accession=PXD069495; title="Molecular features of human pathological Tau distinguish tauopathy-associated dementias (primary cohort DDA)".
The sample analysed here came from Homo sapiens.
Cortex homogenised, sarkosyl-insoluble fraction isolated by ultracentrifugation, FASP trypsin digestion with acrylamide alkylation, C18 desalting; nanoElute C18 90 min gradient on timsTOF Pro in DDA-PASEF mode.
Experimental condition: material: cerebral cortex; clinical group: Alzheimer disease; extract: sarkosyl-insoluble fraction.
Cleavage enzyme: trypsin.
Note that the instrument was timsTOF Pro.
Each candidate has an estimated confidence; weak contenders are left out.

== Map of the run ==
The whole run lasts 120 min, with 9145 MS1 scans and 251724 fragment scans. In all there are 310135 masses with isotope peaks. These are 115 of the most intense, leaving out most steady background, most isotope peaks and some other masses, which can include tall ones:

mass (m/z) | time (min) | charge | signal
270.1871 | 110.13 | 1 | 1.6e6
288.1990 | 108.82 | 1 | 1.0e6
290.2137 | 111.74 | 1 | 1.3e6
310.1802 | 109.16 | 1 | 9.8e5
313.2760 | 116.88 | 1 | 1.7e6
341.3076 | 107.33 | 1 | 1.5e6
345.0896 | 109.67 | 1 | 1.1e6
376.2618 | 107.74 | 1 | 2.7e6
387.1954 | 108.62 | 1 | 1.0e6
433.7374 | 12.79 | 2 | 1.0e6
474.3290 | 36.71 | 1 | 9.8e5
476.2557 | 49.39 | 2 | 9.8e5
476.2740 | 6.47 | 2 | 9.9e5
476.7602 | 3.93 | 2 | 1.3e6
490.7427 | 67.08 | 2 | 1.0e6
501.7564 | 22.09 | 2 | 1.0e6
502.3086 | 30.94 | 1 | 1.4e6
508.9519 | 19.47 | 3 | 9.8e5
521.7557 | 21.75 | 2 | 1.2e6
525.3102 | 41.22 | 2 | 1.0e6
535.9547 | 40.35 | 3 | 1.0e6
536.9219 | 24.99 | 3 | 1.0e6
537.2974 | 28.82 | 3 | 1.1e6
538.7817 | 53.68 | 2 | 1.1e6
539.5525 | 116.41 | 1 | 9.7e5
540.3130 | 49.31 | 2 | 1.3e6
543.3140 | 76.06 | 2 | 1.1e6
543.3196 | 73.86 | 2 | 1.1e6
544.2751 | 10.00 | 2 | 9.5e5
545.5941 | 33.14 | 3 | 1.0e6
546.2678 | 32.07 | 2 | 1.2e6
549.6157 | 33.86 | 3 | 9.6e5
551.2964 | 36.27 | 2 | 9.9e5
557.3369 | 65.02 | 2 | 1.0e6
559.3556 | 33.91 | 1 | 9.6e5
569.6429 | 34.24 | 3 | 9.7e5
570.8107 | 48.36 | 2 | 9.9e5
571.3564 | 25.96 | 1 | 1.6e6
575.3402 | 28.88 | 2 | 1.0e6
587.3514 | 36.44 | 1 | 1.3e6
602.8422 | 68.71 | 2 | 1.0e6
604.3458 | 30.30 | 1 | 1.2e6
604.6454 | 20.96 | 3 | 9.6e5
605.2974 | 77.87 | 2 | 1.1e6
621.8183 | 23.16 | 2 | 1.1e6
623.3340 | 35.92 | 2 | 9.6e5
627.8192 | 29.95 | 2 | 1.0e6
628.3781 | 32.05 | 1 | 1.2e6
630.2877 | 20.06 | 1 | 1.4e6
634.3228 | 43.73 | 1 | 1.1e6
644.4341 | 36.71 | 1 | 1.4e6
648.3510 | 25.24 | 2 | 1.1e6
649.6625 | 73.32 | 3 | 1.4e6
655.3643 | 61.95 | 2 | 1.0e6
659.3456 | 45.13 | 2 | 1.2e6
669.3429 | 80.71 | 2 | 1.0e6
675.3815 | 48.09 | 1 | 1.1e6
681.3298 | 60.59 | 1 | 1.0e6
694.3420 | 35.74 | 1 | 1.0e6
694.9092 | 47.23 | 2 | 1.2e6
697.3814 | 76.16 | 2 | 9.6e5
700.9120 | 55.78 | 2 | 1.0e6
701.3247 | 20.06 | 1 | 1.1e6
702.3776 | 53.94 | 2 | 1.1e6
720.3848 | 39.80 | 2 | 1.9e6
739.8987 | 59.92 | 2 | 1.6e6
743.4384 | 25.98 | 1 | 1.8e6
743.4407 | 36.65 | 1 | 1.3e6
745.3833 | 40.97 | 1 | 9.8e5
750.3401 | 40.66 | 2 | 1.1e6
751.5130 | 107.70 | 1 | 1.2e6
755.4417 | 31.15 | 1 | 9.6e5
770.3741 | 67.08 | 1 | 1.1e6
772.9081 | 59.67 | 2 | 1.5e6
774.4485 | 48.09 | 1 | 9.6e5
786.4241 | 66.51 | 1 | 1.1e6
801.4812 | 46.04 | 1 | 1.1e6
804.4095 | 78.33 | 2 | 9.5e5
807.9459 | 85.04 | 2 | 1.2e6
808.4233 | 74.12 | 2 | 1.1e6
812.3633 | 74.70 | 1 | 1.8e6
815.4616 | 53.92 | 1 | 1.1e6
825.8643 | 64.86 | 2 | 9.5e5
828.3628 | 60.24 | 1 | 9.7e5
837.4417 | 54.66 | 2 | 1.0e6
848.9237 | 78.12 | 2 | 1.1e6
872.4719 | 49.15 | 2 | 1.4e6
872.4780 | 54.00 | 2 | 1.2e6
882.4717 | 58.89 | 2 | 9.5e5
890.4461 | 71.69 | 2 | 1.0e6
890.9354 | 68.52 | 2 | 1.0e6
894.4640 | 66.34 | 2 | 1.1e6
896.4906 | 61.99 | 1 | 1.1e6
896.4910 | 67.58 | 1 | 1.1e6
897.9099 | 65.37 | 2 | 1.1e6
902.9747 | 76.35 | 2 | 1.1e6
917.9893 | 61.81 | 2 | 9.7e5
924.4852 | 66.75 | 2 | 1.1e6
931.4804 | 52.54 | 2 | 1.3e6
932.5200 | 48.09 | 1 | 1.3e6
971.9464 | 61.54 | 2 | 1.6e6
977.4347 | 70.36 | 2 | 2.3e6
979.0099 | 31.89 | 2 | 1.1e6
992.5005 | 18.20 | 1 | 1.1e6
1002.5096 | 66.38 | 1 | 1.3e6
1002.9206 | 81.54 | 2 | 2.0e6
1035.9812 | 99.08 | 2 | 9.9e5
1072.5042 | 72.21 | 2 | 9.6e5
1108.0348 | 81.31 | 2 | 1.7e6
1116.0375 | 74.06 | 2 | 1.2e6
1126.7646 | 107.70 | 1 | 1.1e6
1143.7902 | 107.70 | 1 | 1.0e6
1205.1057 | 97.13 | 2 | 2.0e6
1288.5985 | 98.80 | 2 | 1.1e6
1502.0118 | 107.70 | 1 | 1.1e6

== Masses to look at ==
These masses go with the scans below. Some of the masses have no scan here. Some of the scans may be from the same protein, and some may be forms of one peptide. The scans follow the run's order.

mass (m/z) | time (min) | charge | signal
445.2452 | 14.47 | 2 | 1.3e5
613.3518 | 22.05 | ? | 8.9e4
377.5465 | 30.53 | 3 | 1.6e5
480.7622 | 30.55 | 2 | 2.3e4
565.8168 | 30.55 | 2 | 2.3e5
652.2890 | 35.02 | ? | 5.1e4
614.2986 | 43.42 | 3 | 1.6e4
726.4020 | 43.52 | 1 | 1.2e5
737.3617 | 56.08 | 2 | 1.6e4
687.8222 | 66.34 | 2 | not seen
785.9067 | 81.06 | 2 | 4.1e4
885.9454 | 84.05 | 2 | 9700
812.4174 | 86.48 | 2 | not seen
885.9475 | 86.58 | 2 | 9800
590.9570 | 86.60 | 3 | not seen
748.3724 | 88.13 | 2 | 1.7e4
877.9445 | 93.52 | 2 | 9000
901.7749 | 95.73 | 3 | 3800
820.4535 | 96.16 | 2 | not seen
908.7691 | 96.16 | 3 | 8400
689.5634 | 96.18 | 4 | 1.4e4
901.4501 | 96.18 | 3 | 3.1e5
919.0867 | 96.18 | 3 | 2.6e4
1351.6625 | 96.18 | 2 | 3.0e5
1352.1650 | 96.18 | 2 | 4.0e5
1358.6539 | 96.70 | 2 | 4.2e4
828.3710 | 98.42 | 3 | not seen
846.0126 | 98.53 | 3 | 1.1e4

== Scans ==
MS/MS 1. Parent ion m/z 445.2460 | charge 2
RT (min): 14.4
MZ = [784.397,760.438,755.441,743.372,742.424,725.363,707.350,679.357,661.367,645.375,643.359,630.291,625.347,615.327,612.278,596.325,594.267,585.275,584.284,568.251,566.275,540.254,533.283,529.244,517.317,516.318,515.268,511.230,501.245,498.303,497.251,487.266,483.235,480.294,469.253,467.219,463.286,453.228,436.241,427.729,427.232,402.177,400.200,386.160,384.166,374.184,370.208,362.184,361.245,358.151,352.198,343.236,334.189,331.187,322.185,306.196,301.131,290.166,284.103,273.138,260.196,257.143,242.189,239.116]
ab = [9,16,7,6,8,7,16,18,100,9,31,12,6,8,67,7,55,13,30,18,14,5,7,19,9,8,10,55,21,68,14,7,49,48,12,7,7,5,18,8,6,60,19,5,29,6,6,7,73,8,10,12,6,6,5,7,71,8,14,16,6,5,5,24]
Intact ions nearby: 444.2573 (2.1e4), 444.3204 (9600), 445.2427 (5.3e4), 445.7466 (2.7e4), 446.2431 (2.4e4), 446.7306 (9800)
Ion assignments: 661.37 is y(5) | 361.25 is y(3) | 301.13 is internal YH | 498.30 is y(4) | 612.28 is b(5)-H2O | 402.18 is internal YHT | 511.23 is b(4)-H2O | 480.29 is y(4)-H2O | 643.36 is y(5)-H2O | 384.17 is internal YHT-H2O | 239.12 is internal HT | 501.25 is a(4) | 529.24 is b(4) | 400.20 is internal VYH | 436.24 is parent-H2O++ | 760.44 is y(6) | 630.29 is b(5) | 343.24 is y(3)-H2O | 352.20 is internal HTL | 742.42 is y(6)-H2O | 725.36 is b(6)-H2O | 743.37 is b(6) | 260.20 is y(2) | 331.19 is y(5)++ | 334.19 is internal HTL-H2O | 322.19 is y(5)-H2O++
Top candidate: EVYHTLK
Conf.: confident
From: Gamma-enolase (ENO2, P09104)

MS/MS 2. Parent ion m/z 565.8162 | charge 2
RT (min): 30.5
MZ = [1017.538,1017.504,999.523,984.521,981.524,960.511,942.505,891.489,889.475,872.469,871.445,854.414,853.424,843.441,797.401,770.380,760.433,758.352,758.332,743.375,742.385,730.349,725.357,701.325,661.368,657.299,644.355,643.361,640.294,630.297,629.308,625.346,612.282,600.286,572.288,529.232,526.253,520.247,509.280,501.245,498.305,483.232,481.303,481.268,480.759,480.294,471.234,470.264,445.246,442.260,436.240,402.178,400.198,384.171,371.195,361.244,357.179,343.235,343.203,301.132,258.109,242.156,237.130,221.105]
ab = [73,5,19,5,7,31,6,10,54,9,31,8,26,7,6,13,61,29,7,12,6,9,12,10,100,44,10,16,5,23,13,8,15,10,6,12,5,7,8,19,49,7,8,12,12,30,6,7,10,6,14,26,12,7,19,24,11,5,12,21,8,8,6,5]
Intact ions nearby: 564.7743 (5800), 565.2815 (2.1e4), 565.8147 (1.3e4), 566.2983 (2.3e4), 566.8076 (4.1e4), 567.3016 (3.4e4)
Against scan 1, the neutral mass is about 241.14 Da heavier. Recurring here: scan 1's y(3), y(4), y(5) and y(6). Moved by the same mass: scan 1's b(4) to 770.38 (b(7) here), b(5) to 871.45 (b(8) here), b(6) to 984.52 (b(9) here).
Ion assignments: 661.37 is y(5) | 1017.54 is y(9) | 760.43 is y(6) | 889.48 is y(7) | 498.31 is y(4) | 871.45 is b(8) | 960.51 is y(8) | 480.29 is y(4)-H2O | 402.18 is internal YHT | 853.42 is b(8)-H2O | 361.24 is y(3) | 301.13 is internal YH | 501.25 is internal VYHT | 371.20 is b(4) | 999.52 is y(9)-H2O | 643.36 is y(5)-H2O | 436.24 is y(7)-H2O++ | 770.38 is b(7) | 481.27 is y(4)-NH3 | 400.20 is internal VYH | 480.76 is y(8)++ | 357.18 is internal GAEV | 445.25 is y(7)++ | 509.28 is y(9)++ | 258.11 is internal GAE | 470.26 is b(5) | 843.44 is a(8) | 742.39 is a(7) | 942.51 is y(8)-H2O | 984.52 is b(9) | 343.24 is y(3)-H2O
Top candidate: LGAEVYHTLK
Conf.: confident
From: Gamma-enolase (ENO2, P09104)

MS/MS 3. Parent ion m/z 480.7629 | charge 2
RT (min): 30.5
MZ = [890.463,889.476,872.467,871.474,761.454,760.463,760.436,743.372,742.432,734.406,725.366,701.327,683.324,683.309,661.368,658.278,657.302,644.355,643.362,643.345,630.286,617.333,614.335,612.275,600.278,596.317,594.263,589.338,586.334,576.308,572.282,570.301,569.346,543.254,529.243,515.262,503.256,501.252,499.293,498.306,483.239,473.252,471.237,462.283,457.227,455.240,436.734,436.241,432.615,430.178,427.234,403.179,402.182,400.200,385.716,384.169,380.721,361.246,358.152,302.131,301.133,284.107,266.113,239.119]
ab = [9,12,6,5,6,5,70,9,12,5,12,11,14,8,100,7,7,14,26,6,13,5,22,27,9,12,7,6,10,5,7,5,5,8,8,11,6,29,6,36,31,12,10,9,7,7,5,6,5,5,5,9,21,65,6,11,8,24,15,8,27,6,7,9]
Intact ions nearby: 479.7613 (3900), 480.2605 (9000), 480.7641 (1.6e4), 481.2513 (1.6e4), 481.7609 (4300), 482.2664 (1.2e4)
Compared with scan 1, this peptide measures about 71.03 Da heavier. Recurring here: scan 1's y(3), y(4), y(5) and y(6). Shifted by that mass: scan 1's b(4) to 600.28 (b(5) here), b(5) to 701.33 (b(6) here).
Ion assignments: 661.37 is y(5) | 760.44 is y(6) | 400.20 is internal VYH | 498.31 is y(4) | 643.36 is y(5)-H2O | 361.25 is y(3) | 742.43 is y(6)-H2O | 889.48 is y(7) | 515.26 is internal YHTL | 701.33 is b(6) | 600.28 is b(5) | 529.24 is internal EVYH | 683.31 is b(6)-H2O | 380.72 is y(6)++ | 572.28 is a(5) | 436.24 is y(7)-H2O++ | 436.73 is y(7)-NH3++ | 871.47 is y(7)-H2O
Top candidate: AEVYHTLK
Conf.: confident
From: Gamma-enolase (ENO2, P09104)

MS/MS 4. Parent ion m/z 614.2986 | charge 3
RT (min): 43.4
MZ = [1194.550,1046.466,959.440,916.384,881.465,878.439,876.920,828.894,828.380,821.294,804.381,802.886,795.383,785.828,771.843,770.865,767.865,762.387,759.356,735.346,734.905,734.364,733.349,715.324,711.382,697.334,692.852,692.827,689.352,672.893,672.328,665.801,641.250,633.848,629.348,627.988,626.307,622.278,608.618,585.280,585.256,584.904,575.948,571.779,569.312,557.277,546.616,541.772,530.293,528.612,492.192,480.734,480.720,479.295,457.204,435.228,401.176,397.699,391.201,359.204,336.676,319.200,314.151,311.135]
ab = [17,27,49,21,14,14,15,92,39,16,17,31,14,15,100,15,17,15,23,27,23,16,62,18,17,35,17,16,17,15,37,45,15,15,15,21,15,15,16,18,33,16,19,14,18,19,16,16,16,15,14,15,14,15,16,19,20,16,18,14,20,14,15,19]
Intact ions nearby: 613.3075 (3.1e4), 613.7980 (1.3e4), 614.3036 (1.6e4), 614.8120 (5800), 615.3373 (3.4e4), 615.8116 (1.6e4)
Ion assignments: 672.33 is y(6) | 759.36 is y(7) | 336.68 is y(6)++ | 435.23 is y(8)-H2O++ | 557.28 is y(5)-H2O | 585.28 is b(10)++ | 457.20 is y(4)-NH3 | 541.77 is b(9)++ | 608.62 is parent-NH3+++ | 770.87 is y(13)++ | 359.20 is y(3)
Top candidate: DGKYDLDFKSPTDPSR
Conf.: probable
From: Gamma-enolase (ENO2, P09104)

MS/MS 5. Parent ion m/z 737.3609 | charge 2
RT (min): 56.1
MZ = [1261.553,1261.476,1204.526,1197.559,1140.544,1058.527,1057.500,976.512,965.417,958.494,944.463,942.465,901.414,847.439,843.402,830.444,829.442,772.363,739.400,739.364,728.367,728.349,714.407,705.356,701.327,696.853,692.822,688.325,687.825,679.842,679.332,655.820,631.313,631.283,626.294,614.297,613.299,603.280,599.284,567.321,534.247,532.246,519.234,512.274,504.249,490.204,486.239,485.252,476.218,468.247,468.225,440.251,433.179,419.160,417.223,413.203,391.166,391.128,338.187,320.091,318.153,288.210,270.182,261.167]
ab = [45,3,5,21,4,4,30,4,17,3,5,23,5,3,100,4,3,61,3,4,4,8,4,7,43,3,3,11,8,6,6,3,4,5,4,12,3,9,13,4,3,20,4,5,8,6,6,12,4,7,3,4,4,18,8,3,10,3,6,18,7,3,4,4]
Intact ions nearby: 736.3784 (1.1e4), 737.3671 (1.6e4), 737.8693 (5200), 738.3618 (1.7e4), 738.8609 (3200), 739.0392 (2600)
Ion assignments: 843.40 is y(7) | 772.36 is y(6) | 1261.55 is y(11) | 701.33 is y(5) | 1057.50 is y(9) | 942.47 is y(8) | 1197.56 is y(11)-CH4SO | 532.25 is b(5) | 320.09 is internal GM[+15.9949]D | 419.16 is internal GM[+15.9949]DV | 599.28 is y(11)-CH4SO++ | 614.30 is y(4) | 485.25 is y(3) | 688.33 is y(12)++ isotope | 504.25 is a(5) | 687.83 is y(12)++ | 728.35 is parent-H2O++ | 417.22 is b(4) | 705.36 is parent-CH4SO++ | 468.25 is b(5)-CH4SO | 338.19 is y(2) | 1204.53 is y(10) | 631.28 is y(11)++ | 631.31 is b(6) | 270.18 is b(3) | 433.18 is internal IGM[+15.9949]D | 468.23 is y(3)-NH3 | 613.30 is b(6)-H2O | 413.20 is y(7)-H2O++ | 655.82 is y(12)-CH4SO++
Top candidate: VIGM[+15.9949]DVAASEFYR
Conf.: confident
From: Gamma-enolase (ENO2, P09104) (or a close relative)

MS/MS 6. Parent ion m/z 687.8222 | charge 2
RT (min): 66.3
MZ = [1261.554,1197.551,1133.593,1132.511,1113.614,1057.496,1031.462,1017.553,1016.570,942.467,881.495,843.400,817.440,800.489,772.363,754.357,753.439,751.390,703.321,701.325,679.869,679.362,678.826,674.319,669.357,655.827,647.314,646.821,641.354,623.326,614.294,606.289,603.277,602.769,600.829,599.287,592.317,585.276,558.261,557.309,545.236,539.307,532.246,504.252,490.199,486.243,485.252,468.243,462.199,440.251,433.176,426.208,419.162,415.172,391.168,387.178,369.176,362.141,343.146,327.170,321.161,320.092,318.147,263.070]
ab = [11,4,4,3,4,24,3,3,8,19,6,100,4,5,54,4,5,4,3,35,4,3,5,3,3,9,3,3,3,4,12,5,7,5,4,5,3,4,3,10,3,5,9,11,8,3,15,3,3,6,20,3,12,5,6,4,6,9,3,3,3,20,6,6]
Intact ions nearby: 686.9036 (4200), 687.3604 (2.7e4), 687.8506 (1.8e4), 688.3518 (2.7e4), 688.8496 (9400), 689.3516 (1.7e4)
Relative to scan 5, this peptide measures about 99.08 Da lighter. Recurring here: that scan's y(3), y(4), y(5), y(6), y(7), y(8), y(9) and y(11). Shifted by that mass: scan 5's b(4) to 318.15 (b(3) here), b(5) to 433.18 (b(4) here), b(6) to 532.25 (b(5) here).
Ion assignments: 843.40 is y(7) | 772.36 is y(6) | 701.33 is y(5) | 1057.50 is y(9) | 433.18 is b(4) | 320.09 is internal GM[+15.9949]D | 942.47 is y(8) | 485.25 is y(3) | 614.29 is y(4) | 419.16 is internal GM[+15.9949]DV | 1261.55 is y(11) | 504.25 is a(5) | 655.83 is parent-CH4SO++ | 362.14 is internal M[+15.9949]DV | 532.25 is b(5) | 603.28 is b(6) | 318.15 is b(3) | 369.18 is b(4)-CH4SO | 263.07 is internal M[+15.9949]D | 602.77 is y(10)++ | 1197.55 is y(11)-CH4SO | 585.28 is b(6)-H2O | 754.36 is y(6)-H2O | 468.24 is b(5)-CH4SO | 674.32 is b(7)
Top candidate: IGM[+15.9949]DVAASEFYR
Conf.: confident
From: Gamma-enolase (ENO2, P09104) (or a close relative)

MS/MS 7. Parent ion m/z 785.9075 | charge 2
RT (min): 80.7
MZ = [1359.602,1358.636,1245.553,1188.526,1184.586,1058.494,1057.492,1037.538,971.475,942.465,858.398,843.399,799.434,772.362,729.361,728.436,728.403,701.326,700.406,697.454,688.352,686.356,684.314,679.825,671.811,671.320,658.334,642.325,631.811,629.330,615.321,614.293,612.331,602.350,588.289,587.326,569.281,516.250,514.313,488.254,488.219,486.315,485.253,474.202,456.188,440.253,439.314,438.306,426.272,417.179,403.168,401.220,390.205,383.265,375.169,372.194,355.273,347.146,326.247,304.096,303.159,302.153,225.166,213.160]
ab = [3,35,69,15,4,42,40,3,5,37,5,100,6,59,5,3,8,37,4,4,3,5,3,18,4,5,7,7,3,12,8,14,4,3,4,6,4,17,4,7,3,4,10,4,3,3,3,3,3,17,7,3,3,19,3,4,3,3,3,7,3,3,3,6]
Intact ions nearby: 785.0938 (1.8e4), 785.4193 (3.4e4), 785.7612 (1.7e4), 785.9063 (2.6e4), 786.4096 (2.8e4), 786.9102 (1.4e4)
Relative to scan 5, this peptide measures about 97.09 Da heavier. Recurring here: that scan's y(3), y(4), y(5), y(6), y(7), y(8) and y(9). Shifted by that mass, divided by the ion's charge: that scan's b(4) to 514.31 (b(5) here), b(5) to 629.33 (b(6) here), b(6) to 728.40 (b(7) here), y(11) to 1358.64 (y(12) here), y(11)++ to 679.83 (y(12)++ here).
Ion assignments: 843.40 is y(7) | 1245.55 is y(11) | 772.36 is y(6) | 1058.49 is y(9) isotope | 1057.49 is y(9) | 942.47 is y(8) | 701.33 is y(5) | 1358.64 is y(12) | 383.27 is b(4) | 679.83 is y(12)++ | 417.18 is internal IGMD | 1188.53 is y(10) | 614.29 is y(4) | 629.33 is b(6) | 485.25 is y(3) | 728.40 is b(7) | 304.10 is internal GMD | 799.43 is b(8) | 213.16 is b(2) | 729.36 is y(13)++ | 671.32 is y(12)-NH3++ | 514.31 is b(5) | 700.41 is a(7) | 355.27 is a(4) | 401.22 is internal VIGM | 302.15 is internal IGM | 326.25 is b(3)
Top candidate: IVIGMDVAASEFYR
Conf.: confident
From: Gamma-enolase (ENO2, P09104)

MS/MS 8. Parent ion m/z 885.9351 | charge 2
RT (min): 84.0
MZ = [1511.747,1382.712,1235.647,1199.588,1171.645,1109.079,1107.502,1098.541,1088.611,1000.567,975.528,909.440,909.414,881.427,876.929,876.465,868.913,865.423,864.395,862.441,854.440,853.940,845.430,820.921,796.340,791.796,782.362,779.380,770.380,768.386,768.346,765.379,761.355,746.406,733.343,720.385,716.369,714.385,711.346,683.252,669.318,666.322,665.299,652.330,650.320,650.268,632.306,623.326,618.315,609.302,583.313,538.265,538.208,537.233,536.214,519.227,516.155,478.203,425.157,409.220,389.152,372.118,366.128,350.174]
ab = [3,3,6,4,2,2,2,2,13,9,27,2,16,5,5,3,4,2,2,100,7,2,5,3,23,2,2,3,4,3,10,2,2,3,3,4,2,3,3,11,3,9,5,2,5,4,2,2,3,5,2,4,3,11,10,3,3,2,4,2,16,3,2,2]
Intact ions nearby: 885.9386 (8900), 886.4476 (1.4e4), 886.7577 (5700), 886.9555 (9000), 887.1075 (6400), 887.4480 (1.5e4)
Ion assignments: 862.44 is y(8) | 975.53 is y(9) | 796.34 is b(6) | 389.15 is b(3) | 909.41 is b(7) | 1088.61 is y(10) | 683.25 is b(5) | 768.35 is a(6) | 536.21 is b(4) | 666.32 is y(6) | 1235.65 is y(11) | 609.30 is y(5) | 845.43 is y(8)-NH3 | 881.43 is a(7) | 876.93 is parent-H2O++ | 538.27 is y(4) | 1382.71 is y(12) | 1511.75 is y(13) | 372.12 is b(3)-NH3 | 618.32 is y(11)++ | 409.22 is y(3) | 765.38 is y(7) | 1171.65 is y(11)-CH4SO
Top candidate: MQEFM[+15.9949]ILPVGAESFR
Conf.: confident
From: Gamma-enolase (ENO2, P09104)

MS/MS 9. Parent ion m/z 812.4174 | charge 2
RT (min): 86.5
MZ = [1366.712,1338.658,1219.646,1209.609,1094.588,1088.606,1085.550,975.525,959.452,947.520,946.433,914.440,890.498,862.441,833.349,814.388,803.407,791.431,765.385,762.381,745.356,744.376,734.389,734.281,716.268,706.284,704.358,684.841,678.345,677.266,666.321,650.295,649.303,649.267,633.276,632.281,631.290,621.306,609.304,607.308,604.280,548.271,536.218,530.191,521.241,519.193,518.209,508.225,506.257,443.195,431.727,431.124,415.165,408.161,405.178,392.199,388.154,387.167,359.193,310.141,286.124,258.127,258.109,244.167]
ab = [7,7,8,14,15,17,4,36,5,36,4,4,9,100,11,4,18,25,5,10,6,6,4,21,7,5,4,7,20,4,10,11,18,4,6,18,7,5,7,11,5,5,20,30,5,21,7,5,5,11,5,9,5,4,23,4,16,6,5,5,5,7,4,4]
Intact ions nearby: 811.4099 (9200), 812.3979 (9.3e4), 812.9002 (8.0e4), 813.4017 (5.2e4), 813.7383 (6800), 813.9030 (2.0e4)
Compared with scan 8, this peptide measures about 147.04 Da lighter. Recurring here: that scan's y(5), y(6), y(7), y(8), y(9) and y(10). Shifted by that mass: scan 8's b(5) to 536.22 (b(4) here), b(6) to 649.30 (b(5) here), b(7) to 762.38 (b(6) here).
Ion assignments: 862.44 is y(8) | 975.53 is y(9) | 405.18 is b(3) | 519.19 is b(4)-NH3 | 536.22 is b(4) | 649.30 is b(5) | 632.28 is b(5)-NH3 | 803.41 is parent-H2O++ | 1088.61 is y(10) | 388.15 is b(3)-NH3 | 762.38 is b(6) | 666.32 is y(6) | 1219.65 is y(11) | 631.29 is b(5)-H2O | 1366.71 is y(12) | 609.30 is y(5) | 518.21 is b(4)-H2O | 744.38 is b(6)-H2O | 745.36 is b(6)-NH3 | 387.17 is b(3)-H2O | 521.24 is y(4)-NH3 | 621.31 is a(5) | 508.23 is a(4) | 765.39 is y(7) | 431.73 is y(8)++ | 258.11 is b(2) | 408.16 is internal EFM | 734.39 is a(6) | 392.20 is y(3)-NH3
Top candidate: QEFMILPVGAESFR
Conf.: confident
From: Gamma-enolase (ENO2, P09104)

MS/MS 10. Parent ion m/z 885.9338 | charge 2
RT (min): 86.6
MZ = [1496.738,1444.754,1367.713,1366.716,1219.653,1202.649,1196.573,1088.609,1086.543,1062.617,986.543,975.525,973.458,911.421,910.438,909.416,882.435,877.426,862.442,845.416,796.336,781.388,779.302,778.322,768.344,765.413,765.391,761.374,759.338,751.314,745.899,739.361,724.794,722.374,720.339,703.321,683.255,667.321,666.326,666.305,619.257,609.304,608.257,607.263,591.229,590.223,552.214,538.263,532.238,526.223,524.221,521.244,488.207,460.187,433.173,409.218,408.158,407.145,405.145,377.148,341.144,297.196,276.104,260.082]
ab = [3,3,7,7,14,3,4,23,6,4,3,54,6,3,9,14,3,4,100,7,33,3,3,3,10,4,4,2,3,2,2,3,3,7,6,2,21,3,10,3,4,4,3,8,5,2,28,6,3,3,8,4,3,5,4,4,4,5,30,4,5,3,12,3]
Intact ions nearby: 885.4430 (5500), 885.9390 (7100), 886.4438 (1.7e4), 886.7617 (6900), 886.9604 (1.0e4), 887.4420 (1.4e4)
The same precursor as scan 8, but 3 min later. A modification may sit on another residue here, which would move the fragments between the two sites. Recurring here: that scan's y(3), y(4), y(5), y(6), y(7), y(8), y(9) and y(10).
Ion assignments: 862.44 is y(8) | 975.53 is y(9) | 796.34 is b(6) | 405.15 is b(3) | 552.21 is b(4) | 1088.61 is y(10) | 683.26 is b(5) | 909.42 is b(7) | 1219.65 is y(11) | 276.10 is b(2) | 768.34 is a(6) | 666.33 is y(6) | 524.22 is a(4) | 845.42 is y(8)-NH3 | 1367.71 is y(12) isotope | 1366.72 is y(12) | 538.26 is y(4) | 341.14 is b(3)-CH4SO | 521.24 is y(4)-NH3 | 619.26 is b(5)-CH4SO | 377.15 is a(3) | 408.16 is internal EFM | 877.43 is parent-NH3++ | 609.30 is y(5) | 409.22 is y(3) | 765.39 is y(7) | 778.32 is b(6)-H2O | 779.30 is b(6)-NH3
Top candidate: M[+15.9949]QEFMILPVGAESFR
Conf.: confident
From: Gamma-enolase (ENO2, P09104)

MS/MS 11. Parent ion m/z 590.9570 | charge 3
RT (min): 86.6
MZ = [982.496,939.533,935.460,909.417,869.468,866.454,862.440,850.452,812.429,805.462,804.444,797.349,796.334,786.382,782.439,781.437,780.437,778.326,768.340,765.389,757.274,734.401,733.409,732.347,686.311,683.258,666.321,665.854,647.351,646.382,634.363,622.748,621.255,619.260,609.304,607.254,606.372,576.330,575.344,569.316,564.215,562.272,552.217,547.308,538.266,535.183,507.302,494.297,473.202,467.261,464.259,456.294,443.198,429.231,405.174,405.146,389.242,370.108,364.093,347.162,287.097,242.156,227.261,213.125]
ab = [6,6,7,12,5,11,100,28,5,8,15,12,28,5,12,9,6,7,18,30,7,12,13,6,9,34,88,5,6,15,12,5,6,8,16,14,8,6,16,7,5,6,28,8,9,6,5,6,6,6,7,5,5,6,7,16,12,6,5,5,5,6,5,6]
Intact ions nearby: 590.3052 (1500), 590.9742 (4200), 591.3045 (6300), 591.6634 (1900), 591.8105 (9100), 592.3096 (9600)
Same neutral mass as scan 10, at another charge and at about the same time. Shared peaks include that scan's b(5), b(6), b(7), y(4), y(5), y(6), y(7) and y(8).
Ion assignments: 862.44 is y(8) | 666.32 is y(6) | 683.26 is b(5) | 765.39 is y(7) | 552.22 is b(4) | 796.33 is b(6) | 768.34 is a(6) | 405.15 is b(3) | 609.30 is y(5) | 909.42 is b(7) | 538.27 is y(4) | 619.26 is b(5)-CH4SO | 778.33 is b(6)-H2O | 535.18 is b(4)-NH3 | 732.35 is b(6)-CH4SO | 812.43 is y(14)++
Top candidate: M[+15.9949]QEFMILPVGAESFR
Conf.: confident
From: Gamma-enolase (ENO2, P09104)

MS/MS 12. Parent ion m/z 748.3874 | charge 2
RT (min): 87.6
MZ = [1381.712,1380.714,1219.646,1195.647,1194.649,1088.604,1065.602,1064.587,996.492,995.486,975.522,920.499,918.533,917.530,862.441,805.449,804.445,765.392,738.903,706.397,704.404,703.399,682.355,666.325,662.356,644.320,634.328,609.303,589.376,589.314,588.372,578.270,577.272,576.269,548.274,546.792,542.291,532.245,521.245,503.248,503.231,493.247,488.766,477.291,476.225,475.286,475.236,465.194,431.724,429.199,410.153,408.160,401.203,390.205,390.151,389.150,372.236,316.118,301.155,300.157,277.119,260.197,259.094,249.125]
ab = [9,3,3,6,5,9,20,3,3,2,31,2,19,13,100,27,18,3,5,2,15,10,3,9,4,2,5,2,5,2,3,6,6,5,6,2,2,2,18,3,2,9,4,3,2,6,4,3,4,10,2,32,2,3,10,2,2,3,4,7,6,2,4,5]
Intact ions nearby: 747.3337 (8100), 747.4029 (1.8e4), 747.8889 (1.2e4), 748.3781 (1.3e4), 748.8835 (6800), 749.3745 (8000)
Compared with scan 9, this peptide measures about 128.06 Da lighter. Recurring here: scan 9's y(5), y(6), y(7), y(8), y(8)++, y(9), y(10) and y(11). Moved by the same mass: that scan's b(3) to 277.12 (b(2) here), b(4) to 408.16 (b(3) here), b(5) to 521.25 (b(4) here), b(6) to 634.33 (b(5) here).
Ion assignments: 862.44 is y(8) | 408.16 is b(3) | 975.52 is y(9) | 521.25 is b(4) | 390.15 is b(3)-H2O | 1088.60 is y(10) | 493.25 is a(4) | 666.33 is y(6) | 277.12 is b(2) | 249.13 is a(2) | 634.33 is b(5) | 431.72 is y(8)++ | 1219.65 is y(11) | 765.39 is y(7) | 503.23 is b(4)-H2O | 609.30 is y(5)
Top candidate: EFMILPVGAESFR
Conf.: confident
From: Gamma-enolase (ENO2, P09104)

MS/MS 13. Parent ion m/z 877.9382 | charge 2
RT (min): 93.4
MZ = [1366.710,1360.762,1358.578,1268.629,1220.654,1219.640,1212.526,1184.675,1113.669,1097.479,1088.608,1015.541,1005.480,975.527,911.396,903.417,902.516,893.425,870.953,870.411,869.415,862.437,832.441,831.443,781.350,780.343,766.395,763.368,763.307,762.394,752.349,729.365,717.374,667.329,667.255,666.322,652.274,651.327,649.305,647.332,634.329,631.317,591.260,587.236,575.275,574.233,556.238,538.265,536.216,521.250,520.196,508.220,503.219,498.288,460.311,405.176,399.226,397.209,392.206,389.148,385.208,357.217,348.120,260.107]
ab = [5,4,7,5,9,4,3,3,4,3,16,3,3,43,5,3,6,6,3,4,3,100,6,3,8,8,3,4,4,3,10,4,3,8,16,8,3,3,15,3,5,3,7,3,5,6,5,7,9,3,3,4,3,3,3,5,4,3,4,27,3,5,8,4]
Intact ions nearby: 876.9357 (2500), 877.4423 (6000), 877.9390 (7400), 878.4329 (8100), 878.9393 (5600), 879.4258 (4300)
Compared with scan 11, this peptide measures about 15.99 Da lighter. Shared peaks include that scan's y(4), y(6) and y(8). Shifted by that mass: that scan's b(3) to 389.15, b(4) to 536.22, b(5) to 667.26, b(6) to 780.34, b(7) to 893.43.
Ion assignments: 862.44 is y(8) | 975.53 is y(9) | 389.15 is b(3) | 1088.61 is y(10) | 667.26 is b(5) | 649.31 is y(6)-NH3 | 752.35 is a(6) | 536.22 is b(4) | 780.34 is b(6) | 781.35 is b(6) isotope | 666.32 is y(6) | 538.27 is y(4) | 893.43 is b(7) | 1366.71 is y(12) | 405.18 is internal QEF | 763.31 is b(6)-NH3 | 1219.64 is y(11) | 508.22 is a(4) | 260.11 is b(2) | 869.42 is parent-NH3++
Top candidate: MQEFMILPVGAESFR
Conf.: confident
From: Gamma-enolase (ENO2, P09104)

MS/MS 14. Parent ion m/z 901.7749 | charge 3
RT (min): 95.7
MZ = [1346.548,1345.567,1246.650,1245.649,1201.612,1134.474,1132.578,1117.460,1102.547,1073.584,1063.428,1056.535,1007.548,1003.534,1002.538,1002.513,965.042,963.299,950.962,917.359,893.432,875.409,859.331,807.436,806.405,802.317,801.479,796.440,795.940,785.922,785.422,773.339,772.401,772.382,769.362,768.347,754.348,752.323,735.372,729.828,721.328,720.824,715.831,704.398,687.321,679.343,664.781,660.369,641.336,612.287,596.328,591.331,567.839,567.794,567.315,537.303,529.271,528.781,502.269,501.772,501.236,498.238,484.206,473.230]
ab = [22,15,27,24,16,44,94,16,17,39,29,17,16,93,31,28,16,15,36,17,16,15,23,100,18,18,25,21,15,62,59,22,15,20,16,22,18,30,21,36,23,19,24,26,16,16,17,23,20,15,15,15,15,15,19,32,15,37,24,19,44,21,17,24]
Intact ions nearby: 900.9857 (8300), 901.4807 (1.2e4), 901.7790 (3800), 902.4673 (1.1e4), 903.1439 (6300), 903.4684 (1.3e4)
Ion assignments: 1132.58 is y(10) | 1003.53 is y(9) | 785.92 is y(14)++ isotope | 785.42 is y(14)++ | 501.24 is b(5) | 1134.47 is b(12) | 1063.43 is b(11) | 1246.65 is y(11) isotope | 801.48 is y(7) | 1245.65 is y(11) | 502.27 is y(9)++ | 859.33 is b(9) | 567.32 is internal PNILE | 802.32 is b(8) | 484.21 is b(5)-NH3 | 1117.46 is b(12)-NH3 | 1345.57 is b(14)
Top candidate: DATNVGDEGGFAPNILEN[+0.9840]SEALELVK
Conf.: probable
From: Gamma-enolase (ENO2, P09104)

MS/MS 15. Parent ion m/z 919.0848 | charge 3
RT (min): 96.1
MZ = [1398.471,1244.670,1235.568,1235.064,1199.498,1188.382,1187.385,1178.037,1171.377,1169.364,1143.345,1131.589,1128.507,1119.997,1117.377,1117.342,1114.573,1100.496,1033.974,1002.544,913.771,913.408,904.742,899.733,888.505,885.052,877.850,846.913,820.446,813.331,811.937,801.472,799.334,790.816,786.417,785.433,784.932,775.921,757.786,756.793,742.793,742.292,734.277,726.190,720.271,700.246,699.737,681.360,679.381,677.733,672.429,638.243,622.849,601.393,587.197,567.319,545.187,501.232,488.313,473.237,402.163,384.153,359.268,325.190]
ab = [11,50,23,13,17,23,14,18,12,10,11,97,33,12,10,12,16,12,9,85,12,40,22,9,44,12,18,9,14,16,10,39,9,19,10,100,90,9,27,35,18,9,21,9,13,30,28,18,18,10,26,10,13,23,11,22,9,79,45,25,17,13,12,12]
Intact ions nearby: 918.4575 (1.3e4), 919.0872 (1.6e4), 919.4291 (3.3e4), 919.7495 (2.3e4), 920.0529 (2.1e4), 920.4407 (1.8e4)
Ion assignments: 785.43 is y(14)++ isotope | 1131.59 is y(10) | 784.93 is y(14)++ | 1002.54 is y(9) | 501.23 is b(5) | 1244.67 is y(11) | 488.31 is y(4) | 888.51 is y(8) | 913.41 is parent-NH3+++ | 801.47 is y(7) | 672.43 is y(6) | 473.24 is a(5) | 601.39 is y(5) | 679.38 is y(12)++ | 681.36 is internal PNILEN | 402.16 is b(4) | 1114.57 is y(10)-NH3 | 820.45 is y(15)++ | 1187.39 is b(12) | 622.85 is y(11)++ | 384.15 is b(4)-H2O | 359.27 is y(3) | 325.19 is internal PNI | 1398.47 is b(14) | 811.94 is y(15)-NH3++ | 1169.36 is b(12)-H2O | 726.19 is b(7) | 775.92 is y(14)-H2O++
Top candidate: DATNVGDEGGFAPNILENSEALELVK, carrying an iron(III) ion in place of three protons (+52.911 Da) at an undetermined site
Conf.: probable
From: Gamma-enolase (ENO2, P09104)

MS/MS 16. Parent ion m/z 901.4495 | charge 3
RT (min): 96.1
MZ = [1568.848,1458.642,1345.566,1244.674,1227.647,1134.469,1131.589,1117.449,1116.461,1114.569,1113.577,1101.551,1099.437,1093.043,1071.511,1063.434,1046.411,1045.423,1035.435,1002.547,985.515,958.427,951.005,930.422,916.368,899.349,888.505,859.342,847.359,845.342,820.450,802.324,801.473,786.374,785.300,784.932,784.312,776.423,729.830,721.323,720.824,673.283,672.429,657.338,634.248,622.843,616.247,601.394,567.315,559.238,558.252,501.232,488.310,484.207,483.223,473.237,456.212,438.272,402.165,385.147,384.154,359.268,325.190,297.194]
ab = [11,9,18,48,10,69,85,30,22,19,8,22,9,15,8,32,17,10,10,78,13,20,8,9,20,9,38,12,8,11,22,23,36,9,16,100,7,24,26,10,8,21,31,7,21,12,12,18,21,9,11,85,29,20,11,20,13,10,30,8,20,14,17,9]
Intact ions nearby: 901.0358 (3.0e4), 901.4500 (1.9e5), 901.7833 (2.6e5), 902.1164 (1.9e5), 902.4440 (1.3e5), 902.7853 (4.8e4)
Relative to scan 14, the neutral mass is about 0.98 Da lighter. The peaks in common include scan 14's b(5), b(8), b(9), b(11), b(12), b(14) and y(7). Shifted by that mass, divided by the ion's charge: scan 14's y(9) to 1002.55, y(10) to 1131.59, y(11) to 1244.67, y(14)++ to 784.93.
Ion assignments: 784.93 is y(14)++ | 501.23 is b(5) | 1131.59 is y(10) | 1002.55 is y(9) | 1134.47 is b(12) | 1244.67 is y(11) | 888.51 is y(8) | 801.47 is y(7) | 1063.43 is b(11) | 672.43 is y(6) | 402.17 is b(4) | 1117.45 is b(12)-NH3 | 488.31 is y(4) | 776.42 is y(14)-NH3++ | 802.32 is b(8) | 1101.55 is y(21)++ | 820.45 is y(15)++ | 1116.46 is b(12)-H2O | 673.28 is b(7) | 567.32 is internal PNILE | 384.15 is b(4)-H2O | 473.24 is a(5) | 916.37 is b(10) | 484.21 is b(5)-NH3 | 1114.57 is y(10)-NH3 | 1345.57 is b(14) | 601.39 is y(5) | 1046.41 is b(11)-NH3 | 325.19 is internal PNI | 785.30 is b(8)-NH3 | 1093.04 is y(21)-NH3++ | 359.27 is y(3) | 985.52 is y(9)-NH3 | 859.34 is b(9) | 622.84 is y(11)++ | 558.25 is b(6) | 483.22 is b(5)-H2O | 1568.85 is y(14) | 438.27 is internal PNIL | 1045.42 is b(11)-H2O | 1035.44 is a(11) | 1227.65 is y(11)-NH3 | 899.35 is b(10)-NH3 | 1458.64 is b(15) | 1113.58 is y(10)-H2O | 951.01 is y(18)++ | 784.31 is b(8)-H2O
Top candidate: DATNVGDEGGFAPNILENSEALELVK
Conf.: confident
From: Gamma-enolase (ENO2, P09104)

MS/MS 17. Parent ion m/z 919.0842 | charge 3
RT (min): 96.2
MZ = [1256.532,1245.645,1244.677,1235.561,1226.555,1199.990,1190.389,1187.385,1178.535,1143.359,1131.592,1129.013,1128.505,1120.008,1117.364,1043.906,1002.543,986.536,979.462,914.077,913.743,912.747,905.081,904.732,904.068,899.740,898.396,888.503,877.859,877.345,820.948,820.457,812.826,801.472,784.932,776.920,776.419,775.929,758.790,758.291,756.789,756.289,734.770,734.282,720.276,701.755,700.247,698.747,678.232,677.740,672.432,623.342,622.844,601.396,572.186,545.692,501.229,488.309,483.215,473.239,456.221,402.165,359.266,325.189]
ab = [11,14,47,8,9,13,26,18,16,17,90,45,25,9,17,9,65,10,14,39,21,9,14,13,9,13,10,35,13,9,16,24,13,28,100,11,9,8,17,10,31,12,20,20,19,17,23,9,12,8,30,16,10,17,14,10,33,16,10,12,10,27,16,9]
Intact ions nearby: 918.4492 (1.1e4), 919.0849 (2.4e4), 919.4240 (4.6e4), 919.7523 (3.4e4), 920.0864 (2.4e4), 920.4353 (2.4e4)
The same precursor as scan 15 and at about the same time. The peaks in common include scan 15's y(7), y(8), y(9), y(10), y(11), y(11)++, y(14)++ and y(15)++.
Ion assignments: 784.93 is y(14)++ | 1131.59 is y(10) | 1002.54 is y(9) | 1244.68 is y(11) | 888.50 is y(8) | 501.23 is b(5) | 672.43 is y(6) | 801.47 is y(7) | 402.17 is b(4) | 820.46 is y(15)++ | 1187.39 is b(12) | 601.40 is y(5) | 488.31 is y(4) | 359.27 is y(3) | 473.24 is a(5) | 776.92 is y(14)-NH3++ isotope | 622.84 is y(11)++ | 483.22 is b(5)-H2O | 325.19 is internal PNI | 776.42 is y(14)-NH3++ | 775.93 is y(14)-H2O++
Top candidate: DATNVGDEGGFAPNILENSEALELVK + an iron(III) ion in place of three protons (+52.911 Da) (site open)
Conf.: probable
From: Gamma-enolase (ENO2, P09104)

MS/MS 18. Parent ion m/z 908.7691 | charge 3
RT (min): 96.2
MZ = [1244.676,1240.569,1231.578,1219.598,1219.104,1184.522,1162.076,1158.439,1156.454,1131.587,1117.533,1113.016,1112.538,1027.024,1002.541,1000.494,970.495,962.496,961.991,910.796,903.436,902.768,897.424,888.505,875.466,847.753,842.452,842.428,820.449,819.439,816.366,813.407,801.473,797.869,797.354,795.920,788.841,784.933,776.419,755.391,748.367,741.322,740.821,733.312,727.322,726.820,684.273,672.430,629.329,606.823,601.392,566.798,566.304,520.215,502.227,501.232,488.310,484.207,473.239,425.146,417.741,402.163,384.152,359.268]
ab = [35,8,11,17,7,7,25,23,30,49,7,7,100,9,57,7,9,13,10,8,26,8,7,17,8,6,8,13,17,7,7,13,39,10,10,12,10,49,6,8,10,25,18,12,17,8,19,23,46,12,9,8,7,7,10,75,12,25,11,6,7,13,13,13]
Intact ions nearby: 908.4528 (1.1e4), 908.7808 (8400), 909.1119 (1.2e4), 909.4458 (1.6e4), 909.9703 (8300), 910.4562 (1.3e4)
Relative to scan 16, the neutral mass is about 21.96 Da heavier. Shared peaks include scan 16's y(6), y(7), y(8), y(9), y(10), y(11), y(14)++ and y(15)++. Moved by the same mass, divided by the ion's charge: scan 16's y(21)++ to 1112.54.
Ion assignments: 1112.54 is y(21)++ | 501.23 is b(5) | 1002.54 is y(9) | 1131.59 is y(10) | 784.93 is y(14)++ | 801.47 is y(7) | 1244.68 is y(11) | 1156.45 is b(12) | 1162.08 is y(22)++ | 484.21 is b(5)-NH3 | 672.43 is y(6) | 1219.60 is y(23)++ isotope | 888.51 is y(8) | 820.45 is y(15)++ | 359.27 is y(3) | 384.15 is b(4)-H2O | 402.16 is b(4) | 488.31 is y(4) | 473.24 is a(5) | 601.39 is y(5) | 902.77 is parent-H2O+++ | 566.30 is y(10)++ | 1219.10 is y(23)++ | 776.42 is y(14)-NH3++
Top candidate: DATNVGDEGGFAPNILENSEALELVK plus a sodium ion in place of a proton (+21.982 Da), site not determined
Conf.: probable
From: Gamma-enolase (ENO2, P09104)

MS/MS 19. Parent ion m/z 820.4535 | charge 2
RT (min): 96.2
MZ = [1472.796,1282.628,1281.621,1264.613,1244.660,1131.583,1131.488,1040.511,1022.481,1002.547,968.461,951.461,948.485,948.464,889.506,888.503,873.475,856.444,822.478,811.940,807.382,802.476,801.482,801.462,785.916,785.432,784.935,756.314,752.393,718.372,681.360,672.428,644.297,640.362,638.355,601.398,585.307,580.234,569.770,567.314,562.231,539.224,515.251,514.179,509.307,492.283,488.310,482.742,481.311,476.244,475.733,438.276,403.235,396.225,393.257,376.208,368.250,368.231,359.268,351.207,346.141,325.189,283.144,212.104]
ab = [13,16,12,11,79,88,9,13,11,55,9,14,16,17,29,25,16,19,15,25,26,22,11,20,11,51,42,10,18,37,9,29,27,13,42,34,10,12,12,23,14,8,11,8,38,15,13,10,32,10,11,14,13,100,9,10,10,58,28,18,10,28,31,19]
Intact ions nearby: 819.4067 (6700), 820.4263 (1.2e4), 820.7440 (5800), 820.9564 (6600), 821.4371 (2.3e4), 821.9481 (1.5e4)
Against scan 16, this peptide measures about 1062.43 Da lighter. The peaks in common include scan 16's y(5), y(6), y(7), y(8), y(9), y(10), y(11) and y(14)++.
Ion assignments: 396.23 is b(4) | 1131.58 is y(10) | 1244.66 is y(11) | 368.23 is a(4) | 1002.55 is y(9) | 785.43 is y(14)++ isotope | 638.36 is b(6) | 784.94 is y(14)++ | 509.31 is b(5) | 601.40 is y(5) | 481.31 is a(5) | 283.14 is b(3) | 672.43 is y(6) | 359.27 is y(3) | 325.19 is internal PNI | 888.50 is y(8) | 811.94 is parent-NH3++ | 567.31 is internal PNILE | 801.46 is y(7) | 212.10 is internal PN | 752.39 is b(7) | 1282.63 is b(12) isotope | 492.28 is b(5)-NH3 | 488.31 is y(4) | 1281.62 is b(12) | 1022.48 is b(10)-NH3 | 1264.61 is b(12)-NH3 | 681.36 is internal PNILEN | 968.46 is b(9)
Top candidate: APNILENSEALELVK
Conf.: confident
From: Gamma-enolase (ENO2, P09104)

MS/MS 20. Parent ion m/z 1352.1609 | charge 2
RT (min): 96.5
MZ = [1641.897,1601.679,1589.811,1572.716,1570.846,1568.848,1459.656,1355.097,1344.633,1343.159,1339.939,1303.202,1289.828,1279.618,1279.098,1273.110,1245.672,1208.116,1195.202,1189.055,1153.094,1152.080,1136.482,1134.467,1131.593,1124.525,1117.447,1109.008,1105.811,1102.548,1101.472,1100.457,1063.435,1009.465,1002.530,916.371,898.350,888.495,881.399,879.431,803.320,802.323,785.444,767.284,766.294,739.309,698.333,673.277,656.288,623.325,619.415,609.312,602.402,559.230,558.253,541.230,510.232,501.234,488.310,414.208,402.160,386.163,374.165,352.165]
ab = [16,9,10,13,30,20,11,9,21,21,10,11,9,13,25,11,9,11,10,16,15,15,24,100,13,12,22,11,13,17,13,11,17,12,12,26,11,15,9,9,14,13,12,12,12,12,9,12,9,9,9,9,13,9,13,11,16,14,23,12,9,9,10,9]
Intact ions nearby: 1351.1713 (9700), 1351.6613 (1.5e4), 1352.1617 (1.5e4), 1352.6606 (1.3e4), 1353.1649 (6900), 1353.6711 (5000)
Ion assignments: 1134.47 is b(12) | 916.37 is b(10) | 488.31 is y(4) | 1117.45 is b(12)-NH3 | 1343.16 is parent-NH3++ | 1568.85 is y(14) | 1063.44 is b(11) | 888.50 is y(8) | 501.23 is b(5) | 803.32 is b(8) isotope | 802.32 is b(8) | 1131.59 is y(10) | 558.25 is b(6) | 673.28 is b(7) | 1002.53 is y(9) | 541.23 is b(6)-NH3 | 1208.12 is y(23)++ | 898.35 is b(10)-H2O | 374.17 is a(4) | 402.16 is b(4)
Top candidate: DATNVGDEGGFAPNILENSEALELVK isolated at M+1
Conf.: likely
From: Gamma-enolase (ENO2, P09104), if the peptide is right

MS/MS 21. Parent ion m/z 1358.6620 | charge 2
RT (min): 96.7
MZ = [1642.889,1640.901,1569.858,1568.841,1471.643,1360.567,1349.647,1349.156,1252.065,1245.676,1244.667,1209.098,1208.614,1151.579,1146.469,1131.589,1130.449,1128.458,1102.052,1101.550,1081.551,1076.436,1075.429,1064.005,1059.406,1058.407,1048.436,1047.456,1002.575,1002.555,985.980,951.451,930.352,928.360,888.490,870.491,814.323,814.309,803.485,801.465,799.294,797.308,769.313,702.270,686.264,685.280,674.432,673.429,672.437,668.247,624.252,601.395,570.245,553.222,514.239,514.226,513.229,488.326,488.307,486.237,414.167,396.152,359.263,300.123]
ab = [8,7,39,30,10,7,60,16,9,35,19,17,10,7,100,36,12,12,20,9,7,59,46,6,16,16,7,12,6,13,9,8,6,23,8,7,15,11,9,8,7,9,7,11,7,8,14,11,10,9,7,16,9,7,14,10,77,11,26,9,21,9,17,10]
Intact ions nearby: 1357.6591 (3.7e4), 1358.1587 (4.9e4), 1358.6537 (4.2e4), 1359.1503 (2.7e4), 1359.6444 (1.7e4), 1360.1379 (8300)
Ion assignments: none
Top candidate: no reliable match

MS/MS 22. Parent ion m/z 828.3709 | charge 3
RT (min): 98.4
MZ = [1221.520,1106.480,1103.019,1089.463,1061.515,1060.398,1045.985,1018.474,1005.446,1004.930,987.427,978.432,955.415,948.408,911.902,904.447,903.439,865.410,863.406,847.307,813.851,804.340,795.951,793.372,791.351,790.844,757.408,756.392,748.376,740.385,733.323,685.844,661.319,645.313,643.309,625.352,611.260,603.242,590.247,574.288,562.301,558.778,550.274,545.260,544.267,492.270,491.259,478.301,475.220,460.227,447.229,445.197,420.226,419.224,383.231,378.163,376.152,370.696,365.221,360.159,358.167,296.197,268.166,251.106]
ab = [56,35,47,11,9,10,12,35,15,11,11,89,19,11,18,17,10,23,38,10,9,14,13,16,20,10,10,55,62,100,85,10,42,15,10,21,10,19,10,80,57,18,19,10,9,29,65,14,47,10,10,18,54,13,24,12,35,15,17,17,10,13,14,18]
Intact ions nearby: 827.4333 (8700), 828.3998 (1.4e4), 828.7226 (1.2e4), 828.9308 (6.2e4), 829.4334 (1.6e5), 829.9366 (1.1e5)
Ion assignments: 978.43 is y(8) | 733.32 is y(12)++ | 574.29 is b(5) | 491.26 is y(4) | 748.38 is y(6) | 562.30 is y(5) | 1221.52 is y(10) | 756.39 is b(7)-H2O | 420.23 is y(3) | 1103.02 is y(19)++ | 475.22 is b(4) | 661.32 is b(6) | 863.41 is y(7) | 1106.48 is y(9) | 1018.47 is b(9) | 376.15 is b(3) | 383.23 is internal PVVS | 625.35 is internal PVVSIE | 955.42 is y(16)++ | 603.24 is internal PFDQD | 911.90 is y(15)++ | 251.11 is a(2) | 360.16 is internal DPF | 296.20 is internal PVV | 1045.99 is y(18)-NH3++ | 1089.46 is y(9)-NH3 | 1004.93 is y(17)++ | 611.26 is y(10)++ | 643.31 is b(6)-H2O | 903.44 is b(8) | 790.84 is y(13)++
Top candidate: DYPVVSIEDPFDQDDWAAWSK
Conf.: confident
From: Gamma-enolase (ENO2, P09104)

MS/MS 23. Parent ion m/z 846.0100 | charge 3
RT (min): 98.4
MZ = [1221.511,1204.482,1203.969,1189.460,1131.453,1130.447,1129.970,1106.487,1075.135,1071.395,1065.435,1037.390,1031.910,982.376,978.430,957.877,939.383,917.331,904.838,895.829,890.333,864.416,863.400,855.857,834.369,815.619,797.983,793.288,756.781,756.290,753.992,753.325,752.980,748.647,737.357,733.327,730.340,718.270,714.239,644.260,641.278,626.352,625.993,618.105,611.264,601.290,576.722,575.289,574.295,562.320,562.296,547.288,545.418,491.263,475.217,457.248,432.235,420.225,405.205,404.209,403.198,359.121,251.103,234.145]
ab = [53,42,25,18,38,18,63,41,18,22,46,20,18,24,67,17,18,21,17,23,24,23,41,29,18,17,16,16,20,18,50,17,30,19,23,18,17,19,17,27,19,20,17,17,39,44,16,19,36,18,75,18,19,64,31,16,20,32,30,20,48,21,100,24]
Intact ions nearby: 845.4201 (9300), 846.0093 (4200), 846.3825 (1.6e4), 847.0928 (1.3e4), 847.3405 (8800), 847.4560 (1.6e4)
Against scan 22, this peptide measures about 52.92 Da heavier. Shared peaks include that scan's y(4), y(5), y(7), y(8), y(9), y(10), y(10)++ and y(12)++. Moved by the same mass: scan 22's b(9) to 1071.40.
Ion assignments: 251.10 is a(2) | 562.30 is y(5) | 978.43 is y(8) | 491.26 is y(4) | 1221.51 is y(10) | 403.20 is y(3)-NH3 | 1204.48 is y(10)-NH3 | 1106.49 is y(9) | 863.40 is y(7) | 611.26 is y(10)++ | 574.30 is b(5) | 420.23 is y(3) | 475.22 is b(4) | 234.15 is y(2) | 1071.40 is b(9) | 359.12 is internal DQD | 718.27 is internal PFDQDD | 733.33 is y(12)++
Top candidate: DYPVVSIEDPFDQDDWAAWSK and an iron(III) ion in place of three protons (+52.911 Da), position not fixed by the fragments
Conf.: probable
From: Gamma-enolase (ENO2, P09104)

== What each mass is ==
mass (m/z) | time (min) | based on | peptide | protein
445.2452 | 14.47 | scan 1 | EVYHTLK | ENO2
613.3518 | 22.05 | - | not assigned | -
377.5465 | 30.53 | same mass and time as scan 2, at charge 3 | LGAEVYHTLK | ENO2
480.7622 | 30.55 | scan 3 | AEVYHTLK | ENO2
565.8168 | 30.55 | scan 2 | LGAEVYHTLK | ENO2
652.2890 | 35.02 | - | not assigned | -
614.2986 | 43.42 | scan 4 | DGKYDLDFKSPTDPSR | ENO2
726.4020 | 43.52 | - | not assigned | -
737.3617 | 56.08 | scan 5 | VIGM[+15.9949]DVAASEFYR | ENO2 (or a close relative)
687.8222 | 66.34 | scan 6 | IGM[+15.9949]DVAASEFYR | ENO2 (or a close relative)
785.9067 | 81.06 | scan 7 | IVIGMDVAASEFYR | ENO2
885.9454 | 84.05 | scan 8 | MQEFM[+15.9949]ILPVGAESFR | ENO2
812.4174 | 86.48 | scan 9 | QEFMILPVGAESFR | ENO2
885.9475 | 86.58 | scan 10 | M[+15.9949]QEFMILPVGAESFR | ENO2
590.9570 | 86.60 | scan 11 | M[+15.9949]QEFMILPVGAESFR | ENO2
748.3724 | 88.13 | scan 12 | EFMILPVGAESFR | ENO2
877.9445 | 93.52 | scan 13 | MQEFMILPVGAESFR | ENO2
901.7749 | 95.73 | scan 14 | DATNVGDEGGFAPNILEN[+0.9840]SEALELVK | ENO2
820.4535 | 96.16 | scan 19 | APNILENSEALELVK | ENO2
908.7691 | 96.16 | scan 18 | DATNVGDEGGFAPNILENSEALELVK with a sodium ion in place of a proton (+21.982 Da); the site is not settled | ENO2
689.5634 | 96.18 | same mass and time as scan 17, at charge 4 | DATNVGDEGGFAPNILENSEALELVK plus an iron(III) ion in place of three protons (+52.911 Da), site not determined | ENO2
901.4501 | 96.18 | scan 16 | DATNVGDEGGFAPNILENSEALELVK | ENO2
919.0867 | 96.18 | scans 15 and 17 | DATNVGDEGGFAPNILENSEALELVK and an iron(III) ion in place of three protons (+52.911 Da), position not fixed by the fragments | ENO2
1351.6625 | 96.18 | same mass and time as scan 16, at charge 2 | DATNVGDEGGFAPNILENSEALELVK | ENO2
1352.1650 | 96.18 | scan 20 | DATNVGDEGGFAPNILENSEALELVK isolated at M+1 (uncertain) | ENO2, if the peptide is right
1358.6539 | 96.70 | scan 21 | not assigned | -
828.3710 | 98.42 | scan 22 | DYPVVSIEDPFDQDDWAAWSK | ENO2
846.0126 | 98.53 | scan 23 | DYPVVSIEDPFDQDDWAAWSK and an iron(III) ion in place of three protons (+52.911 Da), position not fixed by the fragments | ENO2

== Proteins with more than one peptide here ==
- Scans 1, 2, 3, 4, 5, 6, 7, 8, 9, 10, 11, 12, 13, 14, 15, 16, 17, 18, 19, 22 and 23: 13 peptides of Gamma-enolase (ENO2, P09104). These scans cover residues 165-179, 184-193, 203-228, 240-269 and 286-306 of its 434 residues. 2 of the peptides could also come from a close relative. Scan 20 may belong here too.